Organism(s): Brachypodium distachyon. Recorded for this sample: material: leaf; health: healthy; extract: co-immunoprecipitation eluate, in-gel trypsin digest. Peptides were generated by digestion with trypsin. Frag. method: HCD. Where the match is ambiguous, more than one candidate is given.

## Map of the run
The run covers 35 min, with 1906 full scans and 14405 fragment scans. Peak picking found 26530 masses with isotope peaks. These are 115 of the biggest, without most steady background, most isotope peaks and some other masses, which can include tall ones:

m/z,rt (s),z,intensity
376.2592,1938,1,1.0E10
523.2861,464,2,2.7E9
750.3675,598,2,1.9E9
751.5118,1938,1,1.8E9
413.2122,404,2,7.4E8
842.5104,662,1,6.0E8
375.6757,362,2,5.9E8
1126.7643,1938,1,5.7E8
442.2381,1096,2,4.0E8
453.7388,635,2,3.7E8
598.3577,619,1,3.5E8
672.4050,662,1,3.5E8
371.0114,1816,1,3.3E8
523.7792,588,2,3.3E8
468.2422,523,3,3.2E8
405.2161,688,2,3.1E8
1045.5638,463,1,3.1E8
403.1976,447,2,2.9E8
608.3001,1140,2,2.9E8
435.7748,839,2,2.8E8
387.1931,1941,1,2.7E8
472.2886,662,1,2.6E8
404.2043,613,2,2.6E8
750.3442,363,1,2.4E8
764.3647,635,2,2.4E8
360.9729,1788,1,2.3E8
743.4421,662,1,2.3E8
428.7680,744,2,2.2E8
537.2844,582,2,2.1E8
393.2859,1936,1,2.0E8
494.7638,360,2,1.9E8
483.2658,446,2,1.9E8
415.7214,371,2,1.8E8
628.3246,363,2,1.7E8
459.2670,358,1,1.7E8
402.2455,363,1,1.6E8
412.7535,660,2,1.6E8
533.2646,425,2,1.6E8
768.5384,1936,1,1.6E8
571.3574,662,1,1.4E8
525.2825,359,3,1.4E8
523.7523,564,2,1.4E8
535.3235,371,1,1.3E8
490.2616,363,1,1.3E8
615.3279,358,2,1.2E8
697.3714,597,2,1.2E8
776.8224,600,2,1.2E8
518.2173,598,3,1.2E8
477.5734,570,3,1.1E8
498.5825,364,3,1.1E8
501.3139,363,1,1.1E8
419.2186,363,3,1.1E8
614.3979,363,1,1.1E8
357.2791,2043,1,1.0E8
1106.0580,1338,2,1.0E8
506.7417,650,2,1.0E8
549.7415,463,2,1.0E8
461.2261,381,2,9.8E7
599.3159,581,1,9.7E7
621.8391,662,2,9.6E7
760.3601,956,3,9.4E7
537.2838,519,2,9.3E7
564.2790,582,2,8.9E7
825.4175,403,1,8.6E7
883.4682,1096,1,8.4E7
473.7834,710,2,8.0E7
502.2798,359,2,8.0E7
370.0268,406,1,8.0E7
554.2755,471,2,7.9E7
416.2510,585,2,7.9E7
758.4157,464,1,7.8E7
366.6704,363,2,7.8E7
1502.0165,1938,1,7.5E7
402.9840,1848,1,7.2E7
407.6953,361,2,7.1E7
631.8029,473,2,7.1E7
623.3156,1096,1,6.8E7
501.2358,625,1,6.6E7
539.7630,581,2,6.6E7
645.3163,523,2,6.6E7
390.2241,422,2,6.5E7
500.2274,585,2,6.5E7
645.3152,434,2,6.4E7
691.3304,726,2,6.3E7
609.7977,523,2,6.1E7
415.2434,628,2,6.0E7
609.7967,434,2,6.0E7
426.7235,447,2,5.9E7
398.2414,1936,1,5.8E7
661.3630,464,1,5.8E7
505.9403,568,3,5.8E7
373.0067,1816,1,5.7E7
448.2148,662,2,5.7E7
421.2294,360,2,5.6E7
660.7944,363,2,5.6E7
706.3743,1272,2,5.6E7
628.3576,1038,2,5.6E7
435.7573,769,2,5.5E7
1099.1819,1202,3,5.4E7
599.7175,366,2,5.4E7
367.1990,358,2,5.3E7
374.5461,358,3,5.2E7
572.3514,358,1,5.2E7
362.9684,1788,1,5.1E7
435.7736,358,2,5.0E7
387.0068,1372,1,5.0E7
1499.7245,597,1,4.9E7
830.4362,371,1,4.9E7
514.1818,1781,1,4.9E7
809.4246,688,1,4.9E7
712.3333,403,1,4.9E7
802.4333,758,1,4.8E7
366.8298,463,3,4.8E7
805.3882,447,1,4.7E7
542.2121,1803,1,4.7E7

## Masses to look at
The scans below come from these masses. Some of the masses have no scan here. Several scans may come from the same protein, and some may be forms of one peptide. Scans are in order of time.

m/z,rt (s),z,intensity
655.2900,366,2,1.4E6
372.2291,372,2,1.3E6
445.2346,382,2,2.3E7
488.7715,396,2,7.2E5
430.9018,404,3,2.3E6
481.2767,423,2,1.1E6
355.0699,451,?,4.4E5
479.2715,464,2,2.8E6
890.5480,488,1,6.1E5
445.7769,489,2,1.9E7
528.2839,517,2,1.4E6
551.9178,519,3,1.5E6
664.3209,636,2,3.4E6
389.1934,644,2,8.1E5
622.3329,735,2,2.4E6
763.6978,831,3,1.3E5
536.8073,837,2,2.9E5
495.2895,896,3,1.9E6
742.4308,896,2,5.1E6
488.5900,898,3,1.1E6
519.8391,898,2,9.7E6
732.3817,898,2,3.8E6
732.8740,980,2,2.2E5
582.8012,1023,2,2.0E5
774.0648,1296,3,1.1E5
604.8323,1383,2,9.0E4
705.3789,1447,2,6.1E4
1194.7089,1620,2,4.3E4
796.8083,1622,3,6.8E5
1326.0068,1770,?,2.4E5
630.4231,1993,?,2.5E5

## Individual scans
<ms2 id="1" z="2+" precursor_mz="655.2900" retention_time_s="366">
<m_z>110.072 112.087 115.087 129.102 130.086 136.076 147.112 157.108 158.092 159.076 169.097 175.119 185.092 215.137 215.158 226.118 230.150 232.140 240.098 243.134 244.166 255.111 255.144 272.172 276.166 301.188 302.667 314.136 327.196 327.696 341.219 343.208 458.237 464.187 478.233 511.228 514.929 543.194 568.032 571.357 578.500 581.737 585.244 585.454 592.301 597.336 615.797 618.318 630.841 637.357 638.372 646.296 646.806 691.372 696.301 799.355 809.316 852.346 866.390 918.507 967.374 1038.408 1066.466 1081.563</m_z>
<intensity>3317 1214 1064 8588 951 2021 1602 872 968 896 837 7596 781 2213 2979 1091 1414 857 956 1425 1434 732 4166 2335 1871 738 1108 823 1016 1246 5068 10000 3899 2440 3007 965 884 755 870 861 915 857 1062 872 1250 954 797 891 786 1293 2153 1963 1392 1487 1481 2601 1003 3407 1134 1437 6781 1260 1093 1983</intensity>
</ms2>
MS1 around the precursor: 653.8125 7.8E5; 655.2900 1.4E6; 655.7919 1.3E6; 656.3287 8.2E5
Annotation: y1 +R (175.119); y2 +P (272.172); y3 +A (343.208); y4 +D (458.237); y7 +PED (799.355); y8^2 +R (478.233); b2 +(-17.03)-QQ (240.098); b4 +DR (511.228); b7 +PED (852.346); b8 +D (967.374); b9 +A (1038.408); y1-H2O (157.108); y1-NH3 (158.092); y2-NH3 (255.144); internal AP (169.097); imm R-NH3 (112.087)
Candidates, best first:
- (-17.03)-QQDRPEDDAPR	high, 99%
From: CBF1-interacting co-repressor CIR N-terminal domain-containing protein (LOC100836983, I1I8B2)

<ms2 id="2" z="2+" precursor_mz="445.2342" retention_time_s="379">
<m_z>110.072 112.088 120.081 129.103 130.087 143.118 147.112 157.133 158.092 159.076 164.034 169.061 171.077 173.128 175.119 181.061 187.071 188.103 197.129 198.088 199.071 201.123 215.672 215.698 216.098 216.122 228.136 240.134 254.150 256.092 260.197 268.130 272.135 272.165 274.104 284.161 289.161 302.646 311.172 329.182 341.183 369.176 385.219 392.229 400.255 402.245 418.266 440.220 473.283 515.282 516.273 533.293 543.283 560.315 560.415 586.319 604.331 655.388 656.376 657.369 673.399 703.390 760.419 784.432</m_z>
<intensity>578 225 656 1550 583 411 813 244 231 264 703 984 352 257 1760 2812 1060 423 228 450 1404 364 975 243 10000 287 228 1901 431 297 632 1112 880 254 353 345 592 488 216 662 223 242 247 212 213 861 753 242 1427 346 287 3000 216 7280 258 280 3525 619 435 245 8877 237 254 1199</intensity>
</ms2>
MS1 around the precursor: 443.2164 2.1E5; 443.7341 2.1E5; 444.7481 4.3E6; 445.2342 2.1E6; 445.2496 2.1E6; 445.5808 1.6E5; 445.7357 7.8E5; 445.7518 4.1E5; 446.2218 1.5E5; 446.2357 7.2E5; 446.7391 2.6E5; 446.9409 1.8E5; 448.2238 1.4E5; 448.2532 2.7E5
Annotation: none made
Candidates, best first: no reliable match

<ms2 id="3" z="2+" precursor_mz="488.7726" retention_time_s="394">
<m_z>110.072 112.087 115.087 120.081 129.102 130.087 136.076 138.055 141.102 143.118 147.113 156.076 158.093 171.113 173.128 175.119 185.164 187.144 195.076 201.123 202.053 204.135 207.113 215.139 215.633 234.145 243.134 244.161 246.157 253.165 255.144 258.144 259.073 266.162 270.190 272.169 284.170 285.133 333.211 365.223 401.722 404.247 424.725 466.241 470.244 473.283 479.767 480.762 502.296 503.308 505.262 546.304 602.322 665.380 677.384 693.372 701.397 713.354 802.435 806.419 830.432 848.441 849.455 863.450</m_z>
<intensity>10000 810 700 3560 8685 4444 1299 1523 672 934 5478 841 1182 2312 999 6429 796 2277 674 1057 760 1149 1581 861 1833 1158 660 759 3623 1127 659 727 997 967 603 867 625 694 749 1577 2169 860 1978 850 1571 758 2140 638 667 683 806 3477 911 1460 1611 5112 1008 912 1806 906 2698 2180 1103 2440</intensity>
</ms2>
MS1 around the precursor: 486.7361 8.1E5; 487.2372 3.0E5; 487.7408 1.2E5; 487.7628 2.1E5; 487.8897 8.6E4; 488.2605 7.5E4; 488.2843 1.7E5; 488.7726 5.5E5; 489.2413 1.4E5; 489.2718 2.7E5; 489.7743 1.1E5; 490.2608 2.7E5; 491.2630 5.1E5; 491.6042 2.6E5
Annotation: y1 +K (147.113); y2 +S (234.145); y3 +V (333.211); y4 +A (404.247); y7 +SSV (677.384); y8 +E (806.419); y9 +G (863.450); b2 +LG (171.113); b9 (830.432); y1-H2O (129.102); y1-NH3 (130.087); a2 (143.118); a9 (802.435); precursor-H2O^2 (479.767); internal SVA (258.144)
Candidates, best first:
- LGESSVAVSK	fairly high, 90%
- IRFEFHK	very low, 5%
From: NADP-dependent oxidoreductase domain-containing protein (LOC100829128, I1H3Z7)

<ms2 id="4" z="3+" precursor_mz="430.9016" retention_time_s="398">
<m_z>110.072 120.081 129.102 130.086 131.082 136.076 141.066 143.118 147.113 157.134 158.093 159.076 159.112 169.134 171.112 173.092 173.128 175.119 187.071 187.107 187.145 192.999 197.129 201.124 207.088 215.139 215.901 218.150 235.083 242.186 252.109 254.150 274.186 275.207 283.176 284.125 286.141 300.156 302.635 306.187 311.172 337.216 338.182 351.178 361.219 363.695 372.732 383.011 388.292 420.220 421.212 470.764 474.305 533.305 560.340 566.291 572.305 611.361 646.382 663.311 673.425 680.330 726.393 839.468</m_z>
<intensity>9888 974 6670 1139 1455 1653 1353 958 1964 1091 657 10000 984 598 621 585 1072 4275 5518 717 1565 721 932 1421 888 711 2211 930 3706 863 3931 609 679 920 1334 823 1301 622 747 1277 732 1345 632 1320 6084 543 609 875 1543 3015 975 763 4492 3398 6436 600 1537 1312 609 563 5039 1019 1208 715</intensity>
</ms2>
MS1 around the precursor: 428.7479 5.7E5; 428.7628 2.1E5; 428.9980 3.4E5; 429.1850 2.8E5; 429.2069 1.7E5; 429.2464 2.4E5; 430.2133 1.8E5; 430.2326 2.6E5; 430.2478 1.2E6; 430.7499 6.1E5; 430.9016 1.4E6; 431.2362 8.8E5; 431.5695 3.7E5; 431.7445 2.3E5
Annotation: y1 +R (175.119); y2 +V (274.186); y3 +S (361.219); y4 +I (474.305); y5 +H (611.361); y5^2 (306.187); y6 +D (726.393); y6^2 (363.695); y7 +L (839.468); y8^2 +T (470.764); b2 +NH (252.109); b3 +V (351.178); b6 +TLD (680.330); y1-NH3 (158.093); b2-NH3 (235.083); b6-NH3 (663.311); internal HVT (338.182); imm H (110.072)
Candidates, best first:
- NHVTLDHISVR	high, 99%
From: a variant or close relative of Small nuclear ribonucleoprotein Sm D1 (LOC100846329, I1IB12)

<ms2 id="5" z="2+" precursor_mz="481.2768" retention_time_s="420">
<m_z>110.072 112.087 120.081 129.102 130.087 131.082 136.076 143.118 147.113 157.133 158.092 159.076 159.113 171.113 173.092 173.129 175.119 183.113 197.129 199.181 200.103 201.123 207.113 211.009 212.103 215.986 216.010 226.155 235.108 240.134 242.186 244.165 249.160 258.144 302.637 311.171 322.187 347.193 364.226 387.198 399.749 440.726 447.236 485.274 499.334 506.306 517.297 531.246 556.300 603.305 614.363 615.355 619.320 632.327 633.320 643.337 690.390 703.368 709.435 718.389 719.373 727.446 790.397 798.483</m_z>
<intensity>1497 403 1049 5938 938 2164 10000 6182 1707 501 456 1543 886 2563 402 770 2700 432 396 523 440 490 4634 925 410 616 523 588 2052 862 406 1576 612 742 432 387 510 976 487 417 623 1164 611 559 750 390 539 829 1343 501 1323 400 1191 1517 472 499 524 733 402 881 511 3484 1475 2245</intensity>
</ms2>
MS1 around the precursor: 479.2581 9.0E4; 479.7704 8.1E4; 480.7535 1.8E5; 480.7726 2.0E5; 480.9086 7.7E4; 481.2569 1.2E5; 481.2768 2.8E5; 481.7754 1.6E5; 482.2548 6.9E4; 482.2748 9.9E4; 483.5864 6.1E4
Annotation: y1 +K (147.113); y2 +P (244.165); y4 +RV (499.334); y5 +D (614.363); y6 +L (727.446); y6^2 (364.226); y7 +A (798.483); y7^2 (399.749); b2 +YA (235.108); b5 +LDR (619.320); b6 +V (718.389); y1-H2O (129.102); y1-NH3 (130.087); y2-H2O (226.155); y6-H2O (709.435); a2 (207.113); a6 (690.390); imm R-NH3 (112.087); imm Y (136.076)
Candidates, best first:
- YALDRVPK	high, 99%
From: Suppressor of forked domain-containing protein (LOC100829074, I1GY59)

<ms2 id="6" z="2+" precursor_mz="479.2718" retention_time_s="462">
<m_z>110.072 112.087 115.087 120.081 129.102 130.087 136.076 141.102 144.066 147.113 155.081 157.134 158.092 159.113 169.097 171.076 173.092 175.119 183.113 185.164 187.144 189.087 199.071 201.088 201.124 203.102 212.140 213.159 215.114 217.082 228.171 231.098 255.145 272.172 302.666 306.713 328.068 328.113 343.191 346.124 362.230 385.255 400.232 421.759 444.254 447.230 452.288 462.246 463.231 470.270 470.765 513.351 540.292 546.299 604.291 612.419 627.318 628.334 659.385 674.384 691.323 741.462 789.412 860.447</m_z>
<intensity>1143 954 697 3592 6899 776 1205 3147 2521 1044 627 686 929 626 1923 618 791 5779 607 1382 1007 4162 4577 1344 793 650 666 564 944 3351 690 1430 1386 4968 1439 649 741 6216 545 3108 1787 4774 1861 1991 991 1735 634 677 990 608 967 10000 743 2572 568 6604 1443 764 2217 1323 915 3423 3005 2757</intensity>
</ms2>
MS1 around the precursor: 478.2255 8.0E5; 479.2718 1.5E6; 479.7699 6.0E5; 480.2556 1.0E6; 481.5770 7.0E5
Annotation: y1 +R (175.119); y2 +P (272.172); y3 +L (385.255); y4 +K (513.351); y5 +V (612.419); y5^2 (306.713); y6 +E (741.462); y7^2 +T (421.759); b2 +DT (217.082); b3 +E (346.124); y1-NH3 (158.092); y2-NH3 (255.145); y6-H2O^2 (362.230); b2-H2O (199.071); b3-H2O (328.113); a2 (189.087); precursor-H2O^2 (470.270); internal TE-CO (203.102); internal VK (228.171); internal TE (231.098); imm R-NH3 (112.087)
Candidates, best first:
- DTEVKLPR	high, 99%
From: Suppressor of forked domain-containing protein (LOC100829074, I1GY59)

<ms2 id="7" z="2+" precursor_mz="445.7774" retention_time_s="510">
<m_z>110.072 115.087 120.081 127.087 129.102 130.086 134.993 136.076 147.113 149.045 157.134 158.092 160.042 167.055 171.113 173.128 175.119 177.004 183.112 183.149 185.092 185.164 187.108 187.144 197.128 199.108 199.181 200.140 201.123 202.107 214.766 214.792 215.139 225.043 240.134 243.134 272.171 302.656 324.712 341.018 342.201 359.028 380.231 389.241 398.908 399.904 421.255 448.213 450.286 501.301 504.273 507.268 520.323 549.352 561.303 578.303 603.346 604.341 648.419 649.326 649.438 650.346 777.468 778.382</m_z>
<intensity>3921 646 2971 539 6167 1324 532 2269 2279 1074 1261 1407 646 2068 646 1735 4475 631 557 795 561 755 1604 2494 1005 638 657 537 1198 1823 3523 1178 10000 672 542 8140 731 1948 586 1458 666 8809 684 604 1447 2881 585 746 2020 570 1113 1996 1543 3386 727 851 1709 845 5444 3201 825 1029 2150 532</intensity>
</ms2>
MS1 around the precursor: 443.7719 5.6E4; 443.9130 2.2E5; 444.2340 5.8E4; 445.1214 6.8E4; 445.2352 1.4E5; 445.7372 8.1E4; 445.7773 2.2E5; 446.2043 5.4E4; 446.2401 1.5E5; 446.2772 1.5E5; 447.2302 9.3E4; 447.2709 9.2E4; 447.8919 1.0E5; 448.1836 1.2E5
Annotation: y1 +K (147.113); y3 +FR (450.286); y4 +V (549.352); y5 +V (648.419); y5^2 (324.712); y6 +E (777.468); y6^2 (389.241); b2 +LE (243.134); b3 +V (342.201); y1-H2O (129.102); y1-NH3 (130.086); y6-H2O^2 (380.231); a2 (215.139); imm F (120.081)
Candidates, best first:
- LEVVFRK	high, 98%
From: Vacuolar ATP synthase subunit E (LOC100841638, A0A0Q3GCU2)

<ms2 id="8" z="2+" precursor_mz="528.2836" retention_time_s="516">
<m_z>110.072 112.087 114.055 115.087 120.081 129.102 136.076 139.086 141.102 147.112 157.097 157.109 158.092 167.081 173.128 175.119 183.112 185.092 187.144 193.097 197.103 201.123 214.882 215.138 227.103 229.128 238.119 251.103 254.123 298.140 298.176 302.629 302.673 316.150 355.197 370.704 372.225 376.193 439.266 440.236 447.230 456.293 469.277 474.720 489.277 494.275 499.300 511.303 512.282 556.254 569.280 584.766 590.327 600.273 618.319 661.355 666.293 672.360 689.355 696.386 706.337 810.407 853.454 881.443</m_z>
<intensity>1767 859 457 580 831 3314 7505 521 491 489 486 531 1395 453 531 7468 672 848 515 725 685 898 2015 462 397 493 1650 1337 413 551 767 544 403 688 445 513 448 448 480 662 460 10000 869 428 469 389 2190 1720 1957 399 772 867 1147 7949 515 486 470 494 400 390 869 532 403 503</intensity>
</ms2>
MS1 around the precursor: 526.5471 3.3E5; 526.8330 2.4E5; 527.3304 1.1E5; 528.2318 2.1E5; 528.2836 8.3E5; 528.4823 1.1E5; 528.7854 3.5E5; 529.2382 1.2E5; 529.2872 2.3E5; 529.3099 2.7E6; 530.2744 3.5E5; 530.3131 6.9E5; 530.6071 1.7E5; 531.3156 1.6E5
Annotation: y1 +R (175.119); y4 +PLA (456.293); y6 +TD (672.360); b1 +(+42.01)-A (114.055); b5 (600.273); b7 +PL (810.407); b8 +A (881.443); y1-H2O (157.109); y1-NH3 (158.092); y2-NH3 (229.128); y4-NH3 (439.266); a8 (853.454); imm R-NH3 (112.087)
Candidates, best first:
- (+42.01)-ANRTDPLAR	fairly high, 95%
From: Pre-mRNA-splicing factor 38 (LOC100844813, I1IIQ1)

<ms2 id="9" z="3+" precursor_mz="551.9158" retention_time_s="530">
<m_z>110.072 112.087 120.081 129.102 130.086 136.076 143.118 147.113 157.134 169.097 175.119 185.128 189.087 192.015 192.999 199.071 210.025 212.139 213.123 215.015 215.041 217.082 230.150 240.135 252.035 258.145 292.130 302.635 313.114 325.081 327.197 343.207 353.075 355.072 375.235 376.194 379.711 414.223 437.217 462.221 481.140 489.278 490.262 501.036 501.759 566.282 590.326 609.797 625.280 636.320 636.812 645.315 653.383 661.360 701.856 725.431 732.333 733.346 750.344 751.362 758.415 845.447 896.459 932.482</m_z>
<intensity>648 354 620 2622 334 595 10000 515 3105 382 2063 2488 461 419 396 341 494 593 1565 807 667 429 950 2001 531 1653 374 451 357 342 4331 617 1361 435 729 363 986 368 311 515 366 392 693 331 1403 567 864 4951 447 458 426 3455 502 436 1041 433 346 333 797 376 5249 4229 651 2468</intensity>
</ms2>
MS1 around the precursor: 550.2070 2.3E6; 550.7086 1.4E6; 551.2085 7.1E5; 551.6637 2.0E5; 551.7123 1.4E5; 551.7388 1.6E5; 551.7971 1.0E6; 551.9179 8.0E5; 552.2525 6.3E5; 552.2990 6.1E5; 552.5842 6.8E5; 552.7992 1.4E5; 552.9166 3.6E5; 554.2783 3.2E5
Annotation: none made
Candidates, best first: unknown

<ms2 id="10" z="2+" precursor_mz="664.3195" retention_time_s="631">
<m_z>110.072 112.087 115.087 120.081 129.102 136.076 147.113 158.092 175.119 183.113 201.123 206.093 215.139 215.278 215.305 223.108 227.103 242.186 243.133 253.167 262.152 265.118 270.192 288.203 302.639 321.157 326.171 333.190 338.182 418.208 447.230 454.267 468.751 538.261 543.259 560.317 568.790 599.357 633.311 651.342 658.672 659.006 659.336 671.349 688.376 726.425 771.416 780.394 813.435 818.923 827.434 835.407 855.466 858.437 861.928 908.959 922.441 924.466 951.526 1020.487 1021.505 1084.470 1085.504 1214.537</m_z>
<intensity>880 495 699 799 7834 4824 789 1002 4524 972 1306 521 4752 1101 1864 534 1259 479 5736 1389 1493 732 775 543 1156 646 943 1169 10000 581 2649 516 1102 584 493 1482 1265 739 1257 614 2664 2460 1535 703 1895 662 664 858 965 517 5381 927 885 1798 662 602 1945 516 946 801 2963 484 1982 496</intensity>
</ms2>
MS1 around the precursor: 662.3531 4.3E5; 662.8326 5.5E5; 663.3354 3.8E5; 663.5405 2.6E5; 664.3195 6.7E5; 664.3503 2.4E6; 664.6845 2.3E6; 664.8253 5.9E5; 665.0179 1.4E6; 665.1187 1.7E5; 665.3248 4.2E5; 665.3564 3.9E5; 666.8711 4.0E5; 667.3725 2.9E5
Annotation: y1 +R (175.119); y2 +S (262.152); y3 +A (333.190); y4 +N (447.230); y5 +L (560.317); y6 +Q (688.376); y7 +M(+15.99) (835.407); y7^2 (418.208); y8 +S (922.441); y9 +Y (1085.504); y9^2 (543.259); y10 +E (1214.537); b2 +IE (243.133); y1-NH3 (158.092); y6-NH3 (671.349); y7-CH4SO (771.416); y8-CH4SO (858.437); y9-CH4SO (1021.505); a2 (215.139); imm R-NH3 (112.087); imm Y (136.076)
Candidates, best first:
- IEYSM(+15.99)QLNASR	high, 99%
From: Vacuolar ATP synthase subunit E (LOC100841638, A0A0Q3GCU2)

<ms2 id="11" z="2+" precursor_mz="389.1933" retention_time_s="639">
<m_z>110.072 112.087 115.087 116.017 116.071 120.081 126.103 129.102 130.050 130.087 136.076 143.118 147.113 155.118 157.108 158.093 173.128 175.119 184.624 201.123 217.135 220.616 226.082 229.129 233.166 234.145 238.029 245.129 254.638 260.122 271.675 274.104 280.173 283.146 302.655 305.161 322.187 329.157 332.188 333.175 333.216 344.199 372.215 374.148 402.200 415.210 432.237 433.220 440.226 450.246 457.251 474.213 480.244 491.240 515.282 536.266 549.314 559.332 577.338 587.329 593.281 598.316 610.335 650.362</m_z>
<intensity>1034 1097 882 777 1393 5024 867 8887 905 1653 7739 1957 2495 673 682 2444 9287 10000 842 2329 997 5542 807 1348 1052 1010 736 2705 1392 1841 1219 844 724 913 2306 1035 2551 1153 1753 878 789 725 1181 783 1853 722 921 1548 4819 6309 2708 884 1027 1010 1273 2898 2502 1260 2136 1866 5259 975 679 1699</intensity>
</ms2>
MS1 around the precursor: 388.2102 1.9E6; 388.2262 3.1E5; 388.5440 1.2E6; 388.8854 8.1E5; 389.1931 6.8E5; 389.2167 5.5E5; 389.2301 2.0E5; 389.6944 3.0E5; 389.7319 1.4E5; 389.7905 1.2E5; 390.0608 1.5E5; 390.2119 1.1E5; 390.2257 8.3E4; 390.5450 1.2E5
Annotation: none made
Candidates, best first: unidentified

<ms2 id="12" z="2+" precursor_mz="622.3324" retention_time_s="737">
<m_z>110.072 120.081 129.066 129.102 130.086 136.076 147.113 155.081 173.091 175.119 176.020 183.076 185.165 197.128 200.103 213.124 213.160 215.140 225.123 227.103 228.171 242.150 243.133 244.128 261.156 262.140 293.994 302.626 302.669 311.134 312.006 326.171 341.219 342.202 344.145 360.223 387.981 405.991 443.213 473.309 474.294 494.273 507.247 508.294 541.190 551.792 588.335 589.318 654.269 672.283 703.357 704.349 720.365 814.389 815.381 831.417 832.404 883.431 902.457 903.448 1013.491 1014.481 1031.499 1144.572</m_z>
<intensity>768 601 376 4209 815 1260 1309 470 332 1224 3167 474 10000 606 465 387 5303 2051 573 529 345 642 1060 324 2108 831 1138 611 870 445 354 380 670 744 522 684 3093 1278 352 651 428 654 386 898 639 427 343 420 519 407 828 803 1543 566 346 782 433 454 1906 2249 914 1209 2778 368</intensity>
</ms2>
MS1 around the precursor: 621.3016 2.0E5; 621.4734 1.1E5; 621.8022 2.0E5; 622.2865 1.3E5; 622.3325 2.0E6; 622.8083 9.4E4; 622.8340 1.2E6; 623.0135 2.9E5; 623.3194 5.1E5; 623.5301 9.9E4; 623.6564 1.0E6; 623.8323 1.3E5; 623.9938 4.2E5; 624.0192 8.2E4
Annotation: y1 +K (147.113); y2 +N (261.156); y3 +V (360.223); y4 +L (473.309); y5 +D (588.335); y6 +D (703.357); y7 +Q(+0.98) (832.404); y8 +A (903.448); y9 +Q (1031.499); y10 +L (1144.572); b2 +VL (213.160); b3 +Q (341.219); y1-H2O (129.102); y1-NH3 (130.086); y2-NH3 (244.128); y7-H2O (814.389); y7-NH3 (815.381); y9-H2O (1013.491); y9-NH3 (1014.481); y9-H2O^2 (507.247); a2 (185.165); internal QA (200.103); internal LQ (242.150); internal DDL (344.145); internal DDLV (443.213)
Candidates, best first:
- VLQAQ(+0.98)DDLVNK	low, 60%
- VLQ(+0.98)AQDDLVNK	very low, 20%
- VLQAQDDLVN(+0.98)K	very low, 10%
From: Vacuolar ATP synthase subunit E (LOC100841638, A0A0Q3GCU2)

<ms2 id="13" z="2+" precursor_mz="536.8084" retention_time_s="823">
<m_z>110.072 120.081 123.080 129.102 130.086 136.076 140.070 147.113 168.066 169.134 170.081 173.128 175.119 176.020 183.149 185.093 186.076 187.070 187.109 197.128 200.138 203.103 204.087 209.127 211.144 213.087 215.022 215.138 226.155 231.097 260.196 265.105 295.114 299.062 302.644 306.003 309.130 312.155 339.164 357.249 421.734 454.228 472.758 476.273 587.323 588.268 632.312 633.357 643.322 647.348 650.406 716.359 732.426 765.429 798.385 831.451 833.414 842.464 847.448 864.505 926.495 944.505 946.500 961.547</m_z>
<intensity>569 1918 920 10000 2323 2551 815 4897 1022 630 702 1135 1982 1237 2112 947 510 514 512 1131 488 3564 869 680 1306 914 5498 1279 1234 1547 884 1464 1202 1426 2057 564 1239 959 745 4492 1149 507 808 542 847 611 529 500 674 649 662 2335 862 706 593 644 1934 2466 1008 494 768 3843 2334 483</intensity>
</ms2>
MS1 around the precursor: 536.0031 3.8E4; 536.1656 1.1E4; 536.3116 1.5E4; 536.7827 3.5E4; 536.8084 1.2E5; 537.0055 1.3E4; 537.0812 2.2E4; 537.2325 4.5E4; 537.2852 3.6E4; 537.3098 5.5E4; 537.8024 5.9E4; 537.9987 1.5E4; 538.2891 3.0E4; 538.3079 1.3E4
Annotation: y1 +K (147.113); y2 +L (260.196); y3 +P (357.249); y5 +FE (633.357); y6 +V (732.426); y7 +D (847.448); y8 +P (944.505); y8^2 (472.758); b2 +KP (226.155); b5 +DVF (587.323); b6 +E (716.359); b8 +PL (926.495); y1-H2O (129.102); y1-NH3 (130.086); b2-NH3 (209.127); internal PDV (312.155); internal PDVFE (588.268); imm F (120.081)
Candidates, best first:
- KPDVFEPLK	high, 99%
From: Carbonic anhydrase (LOC100834303, A0A0Q3ISW1)

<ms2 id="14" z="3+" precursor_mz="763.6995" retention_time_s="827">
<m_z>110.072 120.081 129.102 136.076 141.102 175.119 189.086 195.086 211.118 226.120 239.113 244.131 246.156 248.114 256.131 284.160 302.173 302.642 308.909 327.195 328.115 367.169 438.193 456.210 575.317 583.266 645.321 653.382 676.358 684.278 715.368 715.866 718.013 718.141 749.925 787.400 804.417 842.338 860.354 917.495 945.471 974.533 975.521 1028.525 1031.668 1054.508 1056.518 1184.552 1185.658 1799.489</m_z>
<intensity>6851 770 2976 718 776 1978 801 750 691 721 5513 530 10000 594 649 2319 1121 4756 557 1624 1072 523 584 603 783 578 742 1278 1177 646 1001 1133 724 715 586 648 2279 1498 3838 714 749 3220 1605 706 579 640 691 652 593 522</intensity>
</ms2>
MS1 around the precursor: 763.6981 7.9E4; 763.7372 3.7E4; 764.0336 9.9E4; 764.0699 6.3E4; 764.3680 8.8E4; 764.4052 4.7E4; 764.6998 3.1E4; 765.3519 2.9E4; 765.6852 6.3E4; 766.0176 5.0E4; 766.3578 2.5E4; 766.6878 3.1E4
Annotation: y1 +R (175.119); y2 +A (246.156); y5 +TLD (575.317); y6 +T (676.358); y7 +Q (804.417); y8 +I (917.495); y9 +G (974.533); y13^2 (715.368); y21^3 (718.013); b2 +HT (239.113); b4 +AG (367.169); b9 (860.354); y7-NH3 (787.400); b6-H2O (583.266); b9-H2O (842.338); a2 (211.118); internal DK (244.131); internal DPD (328.115); internal PDDK (456.210); imm H (110.072); imm F (120.081); y13^2 13C (715.866)
Candidates, best first:
- HTAGSFSGDPDDKGIQTTLDAR	fairly high, 90%
From: Calreticulin (LOC100838375, I1HHV5)

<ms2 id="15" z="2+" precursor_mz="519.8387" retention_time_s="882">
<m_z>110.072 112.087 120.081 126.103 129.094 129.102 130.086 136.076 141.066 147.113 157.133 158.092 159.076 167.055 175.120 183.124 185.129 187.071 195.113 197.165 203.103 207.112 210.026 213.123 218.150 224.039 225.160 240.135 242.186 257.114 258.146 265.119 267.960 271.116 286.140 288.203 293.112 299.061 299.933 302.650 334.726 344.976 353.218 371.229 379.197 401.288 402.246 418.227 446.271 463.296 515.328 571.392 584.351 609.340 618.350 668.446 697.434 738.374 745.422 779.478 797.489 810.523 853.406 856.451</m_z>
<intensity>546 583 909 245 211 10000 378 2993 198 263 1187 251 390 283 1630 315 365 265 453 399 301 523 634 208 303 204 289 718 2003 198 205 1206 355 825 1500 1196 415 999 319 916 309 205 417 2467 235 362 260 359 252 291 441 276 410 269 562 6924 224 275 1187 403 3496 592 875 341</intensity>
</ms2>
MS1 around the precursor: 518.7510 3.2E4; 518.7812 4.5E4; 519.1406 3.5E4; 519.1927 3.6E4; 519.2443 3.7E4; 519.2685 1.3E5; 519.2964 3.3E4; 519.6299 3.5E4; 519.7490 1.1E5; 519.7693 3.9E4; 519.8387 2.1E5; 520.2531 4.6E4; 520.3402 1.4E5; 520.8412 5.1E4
Annotation: y1 +R (175.120); y2 +L (288.203); y3 +L (401.288); y5 +AV (571.392); y6 +P (668.446); y6^2 (334.726); y7 +E (797.489); y8^2 +K (463.296); b2 +LK (242.186); b3 +E (371.229); y1-NH3 (158.092); y7-H2O (779.478); b2-NH3 (225.160); b3-H2O (353.218); imm R-NH3 (112.087)
Candidates, best first:
- LKEPAVLLR	medium, 70%
- LKEPAVILR	very low, 25%
From: Vacuolar ATP synthase subunit E (LOC100841638, A0A0Q3GCU2)

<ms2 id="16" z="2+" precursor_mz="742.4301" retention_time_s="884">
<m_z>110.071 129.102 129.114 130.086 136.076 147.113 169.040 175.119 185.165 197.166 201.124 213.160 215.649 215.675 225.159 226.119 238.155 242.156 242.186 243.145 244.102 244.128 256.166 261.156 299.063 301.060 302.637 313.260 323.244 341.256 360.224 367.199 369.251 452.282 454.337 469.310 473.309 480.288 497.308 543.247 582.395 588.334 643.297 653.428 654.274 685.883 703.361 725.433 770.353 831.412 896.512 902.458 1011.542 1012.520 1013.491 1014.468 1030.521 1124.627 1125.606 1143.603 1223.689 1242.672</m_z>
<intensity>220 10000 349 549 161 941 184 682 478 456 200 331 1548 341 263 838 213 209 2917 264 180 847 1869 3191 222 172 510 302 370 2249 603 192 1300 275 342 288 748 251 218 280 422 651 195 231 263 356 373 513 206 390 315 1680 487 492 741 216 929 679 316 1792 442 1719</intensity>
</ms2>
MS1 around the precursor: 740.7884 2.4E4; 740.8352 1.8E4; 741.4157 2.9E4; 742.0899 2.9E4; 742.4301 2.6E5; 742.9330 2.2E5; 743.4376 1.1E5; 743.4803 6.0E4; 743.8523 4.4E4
Annotation: y1 +K (147.113); y2 +N (261.156); y3 +V (360.224); y4 +L (473.309); y5 +D (588.334); y6 +D (703.361); y7 +Q (831.412); y8 +A (902.458); y9 +Q (1030.521); y10 +L (1143.603); y11 +V (1242.672); y12^2 +K (685.883); b2 +IK (242.186); b3 +V (341.256); b4 +L (454.337); b5 +Q (582.395); b6 +A (653.428); b8 +QD (896.512); b9 +D (1011.542); b10 +L (1124.627); b11 +V (1223.689); y1-H2O (129.102); y1-NH3 (130.086); y2-H2O (243.145); y2-NH3 (244.128); y9-H2O (1012.520); y9-NH3 (1013.491); y10-H2O (1125.606); b2-NH3 (225.159); b3-H2O (323.244); a3 (313.260); internal VL-CO (185.165); internal VL (213.160); internal KVLQ (469.310)
Candidates, best first:
- IKVLQAQDDLVNK	high, 99%
From: Vacuolar ATP synthase subunit E (LOC100841638, A0A0Q3GCU2)

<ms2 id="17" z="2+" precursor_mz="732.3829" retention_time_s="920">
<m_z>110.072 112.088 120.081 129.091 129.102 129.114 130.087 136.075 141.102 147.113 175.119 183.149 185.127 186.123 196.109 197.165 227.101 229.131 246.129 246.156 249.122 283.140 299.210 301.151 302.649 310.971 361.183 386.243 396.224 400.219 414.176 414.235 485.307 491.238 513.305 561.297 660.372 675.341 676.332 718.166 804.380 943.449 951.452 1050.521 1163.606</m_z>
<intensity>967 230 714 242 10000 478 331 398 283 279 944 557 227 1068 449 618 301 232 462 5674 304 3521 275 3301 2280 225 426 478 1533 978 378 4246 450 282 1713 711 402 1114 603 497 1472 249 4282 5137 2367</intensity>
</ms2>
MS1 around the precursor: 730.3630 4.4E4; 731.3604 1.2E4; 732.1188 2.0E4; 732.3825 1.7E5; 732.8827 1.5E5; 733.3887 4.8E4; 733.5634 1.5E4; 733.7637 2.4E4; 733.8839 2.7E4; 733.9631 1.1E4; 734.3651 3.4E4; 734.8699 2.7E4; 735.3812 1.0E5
Annotation: y1 +R (175.119); y2 +A (246.156); y3 +D (361.183); y5 +TV (561.297); y6 +N (675.341); y7 +E (804.380); y8 +F (951.452); y9 +V (1050.521); y10 +I (1163.606); b3 +DGK (301.151); b4 +I (414.235); b5 +V (513.305); b6 +F (660.372); y2-NH3 (229.131); b3-H2O (283.140); b4-H2O (396.224); a4 (386.243); a5 (485.307); internal GK (186.123); internal GKI (299.210); imm R-NH3 (112.088); imm F (120.081); imm R (129.114)
Candidates, best first:
- DGKIVFENTVDAR	high, 99%
From: Vacuolar ATP synthase subunit E (LOC100841638, A0A0Q3GCU2)

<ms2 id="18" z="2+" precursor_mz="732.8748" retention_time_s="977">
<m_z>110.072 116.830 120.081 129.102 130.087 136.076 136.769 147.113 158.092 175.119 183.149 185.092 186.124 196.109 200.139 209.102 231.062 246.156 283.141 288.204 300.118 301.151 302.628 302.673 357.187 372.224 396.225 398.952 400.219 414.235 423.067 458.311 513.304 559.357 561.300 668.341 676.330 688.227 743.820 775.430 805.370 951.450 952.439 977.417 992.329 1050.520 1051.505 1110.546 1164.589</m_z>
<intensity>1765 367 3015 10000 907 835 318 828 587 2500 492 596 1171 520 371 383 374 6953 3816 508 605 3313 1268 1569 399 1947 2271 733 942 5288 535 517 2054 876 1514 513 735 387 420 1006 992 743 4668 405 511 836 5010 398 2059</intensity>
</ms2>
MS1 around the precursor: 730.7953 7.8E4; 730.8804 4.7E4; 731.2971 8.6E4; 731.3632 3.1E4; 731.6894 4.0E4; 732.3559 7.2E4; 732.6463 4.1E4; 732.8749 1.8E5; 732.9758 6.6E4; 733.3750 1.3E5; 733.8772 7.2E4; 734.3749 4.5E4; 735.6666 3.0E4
Relative to scan 17, this peptide measures about 0.98 Da heavier. Recurring here: that scan's b3, b4, b5, y1, y2 and y5. Shifted by that mass: scan 17's y6 to 676.330, y7 to 805.370, y8 to 952.439, y9 to 1051.505, y10 to 1164.589.
Annotation: y1 +R (175.119); y2 +A (246.156); y5 +TVD (561.300); y6 +N(+0.98) (676.330); y7 +E (805.370); y8 +F (952.439); y9 +V (1051.505); y10 +I (1164.589); b3 +DGK (301.151); b4 +I (414.235); b5 +V (513.304); y1-NH3 (158.092); b3-H2O (283.141); b4-H2O (396.225); internal GK (186.124); imm F (120.081)
Candidates, best first:
- DGKIVFEN(+0.98)TVDAR	high, 99%
From: Vacuolar ATP synthase subunit E (LOC100841638, A0A0Q3GCU2)

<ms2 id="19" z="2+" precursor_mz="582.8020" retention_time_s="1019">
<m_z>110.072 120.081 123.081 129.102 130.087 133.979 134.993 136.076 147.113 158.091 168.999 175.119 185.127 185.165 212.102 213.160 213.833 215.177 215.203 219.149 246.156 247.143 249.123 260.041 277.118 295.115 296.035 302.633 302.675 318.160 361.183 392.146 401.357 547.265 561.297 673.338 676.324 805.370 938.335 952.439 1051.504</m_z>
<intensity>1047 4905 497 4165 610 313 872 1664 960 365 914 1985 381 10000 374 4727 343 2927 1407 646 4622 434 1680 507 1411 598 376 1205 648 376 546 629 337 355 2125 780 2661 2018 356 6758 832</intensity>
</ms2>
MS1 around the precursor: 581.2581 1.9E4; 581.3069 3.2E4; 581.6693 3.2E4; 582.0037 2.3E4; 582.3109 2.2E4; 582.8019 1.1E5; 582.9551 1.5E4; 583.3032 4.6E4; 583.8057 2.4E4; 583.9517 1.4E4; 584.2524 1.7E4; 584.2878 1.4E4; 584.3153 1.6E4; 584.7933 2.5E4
Relative to scan 18, this peptide measures about 300.15 Da lighter. The peaks in common include scan 18's y1, y2, y5, y6, y7, y8 and y9. Shifted by that mass: that scan's b5 to 213.160 (b2 here).
Annotation: y1 +R (175.119); y2 +A (246.156); y3 +D (361.183); y5 +TV (561.297); y6 +N(+0.98) (676.324); y7 +E (805.370); y8 +F (952.439); y9 +V (1051.504); b2 +IV (213.160); y1-NH3 (158.091); a2 (185.165); internal VF-CO (219.149); internal VF (247.143); internal FE-CO (249.123); internal FE (277.118); internal FEN(+0.98) (392.146); imm F (120.081)
Candidates, best first:
- IVFEN(+0.98)TVDAR	high, 99%
From: Vacuolar ATP synthase subunit E (LOC100841638, A0A0Q3GCU2)

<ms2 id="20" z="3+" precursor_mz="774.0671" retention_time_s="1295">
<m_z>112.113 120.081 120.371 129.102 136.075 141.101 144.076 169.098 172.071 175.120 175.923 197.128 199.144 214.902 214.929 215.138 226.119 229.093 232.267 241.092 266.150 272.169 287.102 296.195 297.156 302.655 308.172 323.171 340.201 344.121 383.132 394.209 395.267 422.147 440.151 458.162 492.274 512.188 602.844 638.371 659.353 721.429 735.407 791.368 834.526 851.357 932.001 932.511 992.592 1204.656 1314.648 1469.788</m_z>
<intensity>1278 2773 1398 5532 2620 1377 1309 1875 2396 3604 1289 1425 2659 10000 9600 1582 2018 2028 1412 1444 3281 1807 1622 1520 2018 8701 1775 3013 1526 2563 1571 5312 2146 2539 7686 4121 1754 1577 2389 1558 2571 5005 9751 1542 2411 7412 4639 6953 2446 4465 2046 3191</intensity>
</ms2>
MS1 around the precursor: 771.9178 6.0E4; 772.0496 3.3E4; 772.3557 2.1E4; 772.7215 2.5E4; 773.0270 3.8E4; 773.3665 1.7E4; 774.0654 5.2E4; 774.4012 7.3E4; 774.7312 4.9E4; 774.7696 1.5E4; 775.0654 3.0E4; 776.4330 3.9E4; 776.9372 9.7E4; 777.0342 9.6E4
Annotation: y1 +R (175.120); y6 (721.429); y7 +L (834.526); y9 +AS (992.592); y11 +PD (1204.656); y11^2 (602.844); y14 +PPA (1469.788); y14^2 (735.407); y18^2 (932.001); b3 +GGG (172.071); b4 +G (229.093); b7 +GGD (458.162); b11 (851.357); b7-H2O (440.151); a3 (144.076); internal APP (266.150); internal PQA (297.156); internal PPQ (323.171); internal PPQA (394.209); imm F (120.081); y18^2 13C (932.511)
Candidates, best first:
- GGGGGGDPPQAPPAPDASLGFLTKR	fairly high, 90%
From: Suppressor of forked domain-containing protein (LOC100829074, I1GY59)

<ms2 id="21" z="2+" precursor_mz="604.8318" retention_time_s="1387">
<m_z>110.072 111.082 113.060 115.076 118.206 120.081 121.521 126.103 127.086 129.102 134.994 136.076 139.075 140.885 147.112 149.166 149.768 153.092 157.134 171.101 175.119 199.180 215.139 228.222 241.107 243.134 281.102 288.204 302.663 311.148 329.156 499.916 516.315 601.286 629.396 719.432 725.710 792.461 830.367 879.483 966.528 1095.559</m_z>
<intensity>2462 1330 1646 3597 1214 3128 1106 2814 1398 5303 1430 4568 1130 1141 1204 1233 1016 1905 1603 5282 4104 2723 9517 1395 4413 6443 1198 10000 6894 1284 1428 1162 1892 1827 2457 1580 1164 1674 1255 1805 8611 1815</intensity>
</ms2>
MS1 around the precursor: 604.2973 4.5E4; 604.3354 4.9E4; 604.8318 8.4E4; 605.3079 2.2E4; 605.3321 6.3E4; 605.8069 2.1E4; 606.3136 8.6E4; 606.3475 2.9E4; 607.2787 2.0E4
Annotation: y1 +R (175.119); y2 +L (288.204); y4 +ID (516.315); y5 +L (629.396); y6 +Y (792.461); y7 +S (879.483); y8 +S (966.528); y9 +E (1095.559); b2 +IE (243.134); a2 (215.139); imm Y (136.076)
Candidates, best first:
- IESSYLIDLR	high, 99%
From: Cleavage and polyadenylation specificity factor 160 kDa subunit (LOC100831691, I1IWJ9)

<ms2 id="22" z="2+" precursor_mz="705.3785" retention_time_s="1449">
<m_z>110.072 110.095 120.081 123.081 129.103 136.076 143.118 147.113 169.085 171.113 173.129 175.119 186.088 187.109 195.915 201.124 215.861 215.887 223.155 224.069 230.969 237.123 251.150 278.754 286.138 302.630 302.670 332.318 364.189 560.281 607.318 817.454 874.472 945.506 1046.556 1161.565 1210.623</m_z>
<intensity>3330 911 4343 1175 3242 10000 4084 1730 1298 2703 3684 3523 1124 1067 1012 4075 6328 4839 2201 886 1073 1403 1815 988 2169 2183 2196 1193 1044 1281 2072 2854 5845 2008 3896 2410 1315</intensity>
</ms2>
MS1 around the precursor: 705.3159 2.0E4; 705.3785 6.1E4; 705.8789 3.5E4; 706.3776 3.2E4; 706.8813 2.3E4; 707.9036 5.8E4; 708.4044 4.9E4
Annotation: y1 +R (175.119); y5 (607.318); y7 +PL (817.454); y8 +G (874.472); y9 +A (945.506); y10 +T (1046.556); b2 +SL (201.124); b3 +Y (364.189); a2 (173.129); imm F (120.081); imm Y (136.076)
Candidates, best first:
- SLYTAGPLPFTSR	high, 99%
From: Uncharacterized protein (LOC100826932, I1J0N3)

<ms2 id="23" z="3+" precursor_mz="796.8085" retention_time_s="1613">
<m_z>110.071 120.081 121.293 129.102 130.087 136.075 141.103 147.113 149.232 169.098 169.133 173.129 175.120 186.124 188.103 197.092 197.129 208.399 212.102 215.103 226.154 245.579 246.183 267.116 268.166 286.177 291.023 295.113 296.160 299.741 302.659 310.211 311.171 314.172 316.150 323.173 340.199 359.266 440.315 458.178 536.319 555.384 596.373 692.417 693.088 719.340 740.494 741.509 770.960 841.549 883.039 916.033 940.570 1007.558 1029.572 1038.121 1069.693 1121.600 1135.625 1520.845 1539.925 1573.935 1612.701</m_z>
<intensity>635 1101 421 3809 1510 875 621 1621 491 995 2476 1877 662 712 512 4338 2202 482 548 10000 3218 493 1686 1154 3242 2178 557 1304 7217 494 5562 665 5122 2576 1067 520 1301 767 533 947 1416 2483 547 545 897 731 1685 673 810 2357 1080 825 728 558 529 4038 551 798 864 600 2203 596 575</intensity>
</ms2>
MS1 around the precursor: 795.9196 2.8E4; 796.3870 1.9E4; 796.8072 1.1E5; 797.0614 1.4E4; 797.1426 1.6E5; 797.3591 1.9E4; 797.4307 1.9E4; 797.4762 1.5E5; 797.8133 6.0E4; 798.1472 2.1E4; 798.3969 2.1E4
Annotation: y1 +K (147.113); y2 +V (246.183); y3 +I (359.266); y5 +PV (555.384); y8 +TGK (841.549); y14 (1539.925); y16^2 +PK (883.039); y19^2 +PVN (1038.121); y19^3 (692.417); b2 +(+42.01)-AT (215.103); b3 +V (314.172); y1-H2O (129.102); y1-NH3 (130.087); b2-H2O (197.092); b3-H2O (296.160); a3 (286.177); internal VP-CO (169.133); internal GK (186.124); internal VP (197.129); internal NP (212.102); internal PK (226.154); internal PVI (310.211); internal PVN (311.171); internal NPK (340.199); internal PVNPK (536.319); imm F (120.081)
Candidates, best first:
- (+42.01)-ATVPVNPKPFLNNLTGKPVIVK	fairly high, 90%
From: Sm protein F (BRADI_3g05740v3, I1HXV4)

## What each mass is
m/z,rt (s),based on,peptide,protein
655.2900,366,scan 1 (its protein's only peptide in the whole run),(-17.03)-QQDRPEDDAPR,CBF1-interacting co-repressor CIR N-terminal domain-containing protein (I1I8B2) (rests on one peptide)
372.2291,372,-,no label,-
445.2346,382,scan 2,no label,-
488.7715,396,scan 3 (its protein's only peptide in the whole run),LGESSVAVSK,NADP-dependent oxidoreductase domain-containing protein (I1H3Z7) (rests on one peptide)
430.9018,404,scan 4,NHVTLDHISVR,a variant or close relative of Small nuclear ribonucleoprotein Sm D1 (I1IB12)
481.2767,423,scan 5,YALDRVPK,Suppressor of forked domain-containing protein (I1GY59)
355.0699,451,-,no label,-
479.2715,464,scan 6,DTEVKLPR,Suppressor of forked domain-containing protein (I1GY59)
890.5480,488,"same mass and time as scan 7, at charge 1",LEVVFRK,Vacuolar ATP synthase subunit E (A0A0Q3GCU2)
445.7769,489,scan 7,LEVVFRK,Vacuolar ATP synthase subunit E (A0A0Q3GCU2)
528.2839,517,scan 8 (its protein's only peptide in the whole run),(+42.01)-ANRTDPLAR,Pre-mRNA-splicing factor 38 (I1IIQ1) (rests on one peptide)
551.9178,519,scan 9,no label,-
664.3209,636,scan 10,IEYSM(+15.99)QLNASR,Vacuolar ATP synthase subunit E (A0A0Q3GCU2)
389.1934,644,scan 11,no label,-
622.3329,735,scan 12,VLQAQ(+0.98)DDLVNK (site uncertain),Vacuolar ATP synthase subunit E (A0A0Q3GCU2)
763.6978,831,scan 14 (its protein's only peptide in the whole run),HTAGSFSGDPDDKGIQTTLDAR,Calreticulin (I1HHV5) (rests on one peptide)
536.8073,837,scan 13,KPDVFEPLK,Carbonic anhydrase (A0A0Q3ISW1)
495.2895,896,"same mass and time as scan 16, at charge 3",IKVLQAQDDLVNK,Vacuolar ATP synthase subunit E (A0A0Q3GCU2)
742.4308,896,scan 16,IKVLQAQDDLVNK,Vacuolar ATP synthase subunit E (A0A0Q3GCU2)
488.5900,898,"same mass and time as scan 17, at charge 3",DGKIVFENTVDAR,Vacuolar ATP synthase subunit E (A0A0Q3GCU2)
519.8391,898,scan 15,LKEPAVLLR (I or L uncertain),Vacuolar ATP synthase subunit E (A0A0Q3GCU2)
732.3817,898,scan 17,DGKIVFENTVDAR,Vacuolar ATP synthase subunit E (A0A0Q3GCU2)
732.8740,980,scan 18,DGKIVFEN(+0.98)TVDAR,Vacuolar ATP synthase subunit E (A0A0Q3GCU2)
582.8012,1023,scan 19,IVFEN(+0.98)TVDAR,Vacuolar ATP synthase subunit E (A0A0Q3GCU2)
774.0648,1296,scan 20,GGGGGGDPPQAPPAPDASLGFLTKR,Suppressor of forked domain-containing protein (I1GY59)
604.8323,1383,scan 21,IESSYLIDLR,Cleavage and polyadenylation specificity factor 160 kDa subunit (I1IWJ9)
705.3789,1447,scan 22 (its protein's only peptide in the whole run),SLYTAGPLPFTSR,Uncharacterized protein (I1J0N3) (rests on one peptide)
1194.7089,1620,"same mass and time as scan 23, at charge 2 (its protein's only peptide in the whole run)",(+42.01)-ATVPVNPKPFLNNLTGKPVIVK,Sm protein F (I1HXV4) (rests on one peptide)
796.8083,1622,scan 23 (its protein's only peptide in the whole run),(+42.01)-ATVPVNPKPFLNNLTGKPVIVK,Sm protein F (I1HXV4) (rests on one peptide)
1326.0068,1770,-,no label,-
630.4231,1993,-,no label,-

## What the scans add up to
- Scans 5, 6 and 20: 3 peptides of Suppressor of forked domain-containing protein (LOC100829074, I1GY59). These scans cover residues 7-39 and 301-308 of its 717 residues.
- Scans 7, 10, 12, 15, 16, 17, 18 and 19: 7 peptides of Vacuolar ATP synthase subunit E (LOC100841638, A0A0Q3GCU2). These scans cover residues 68-91, 125-133 and 196-215 of its 227 residues.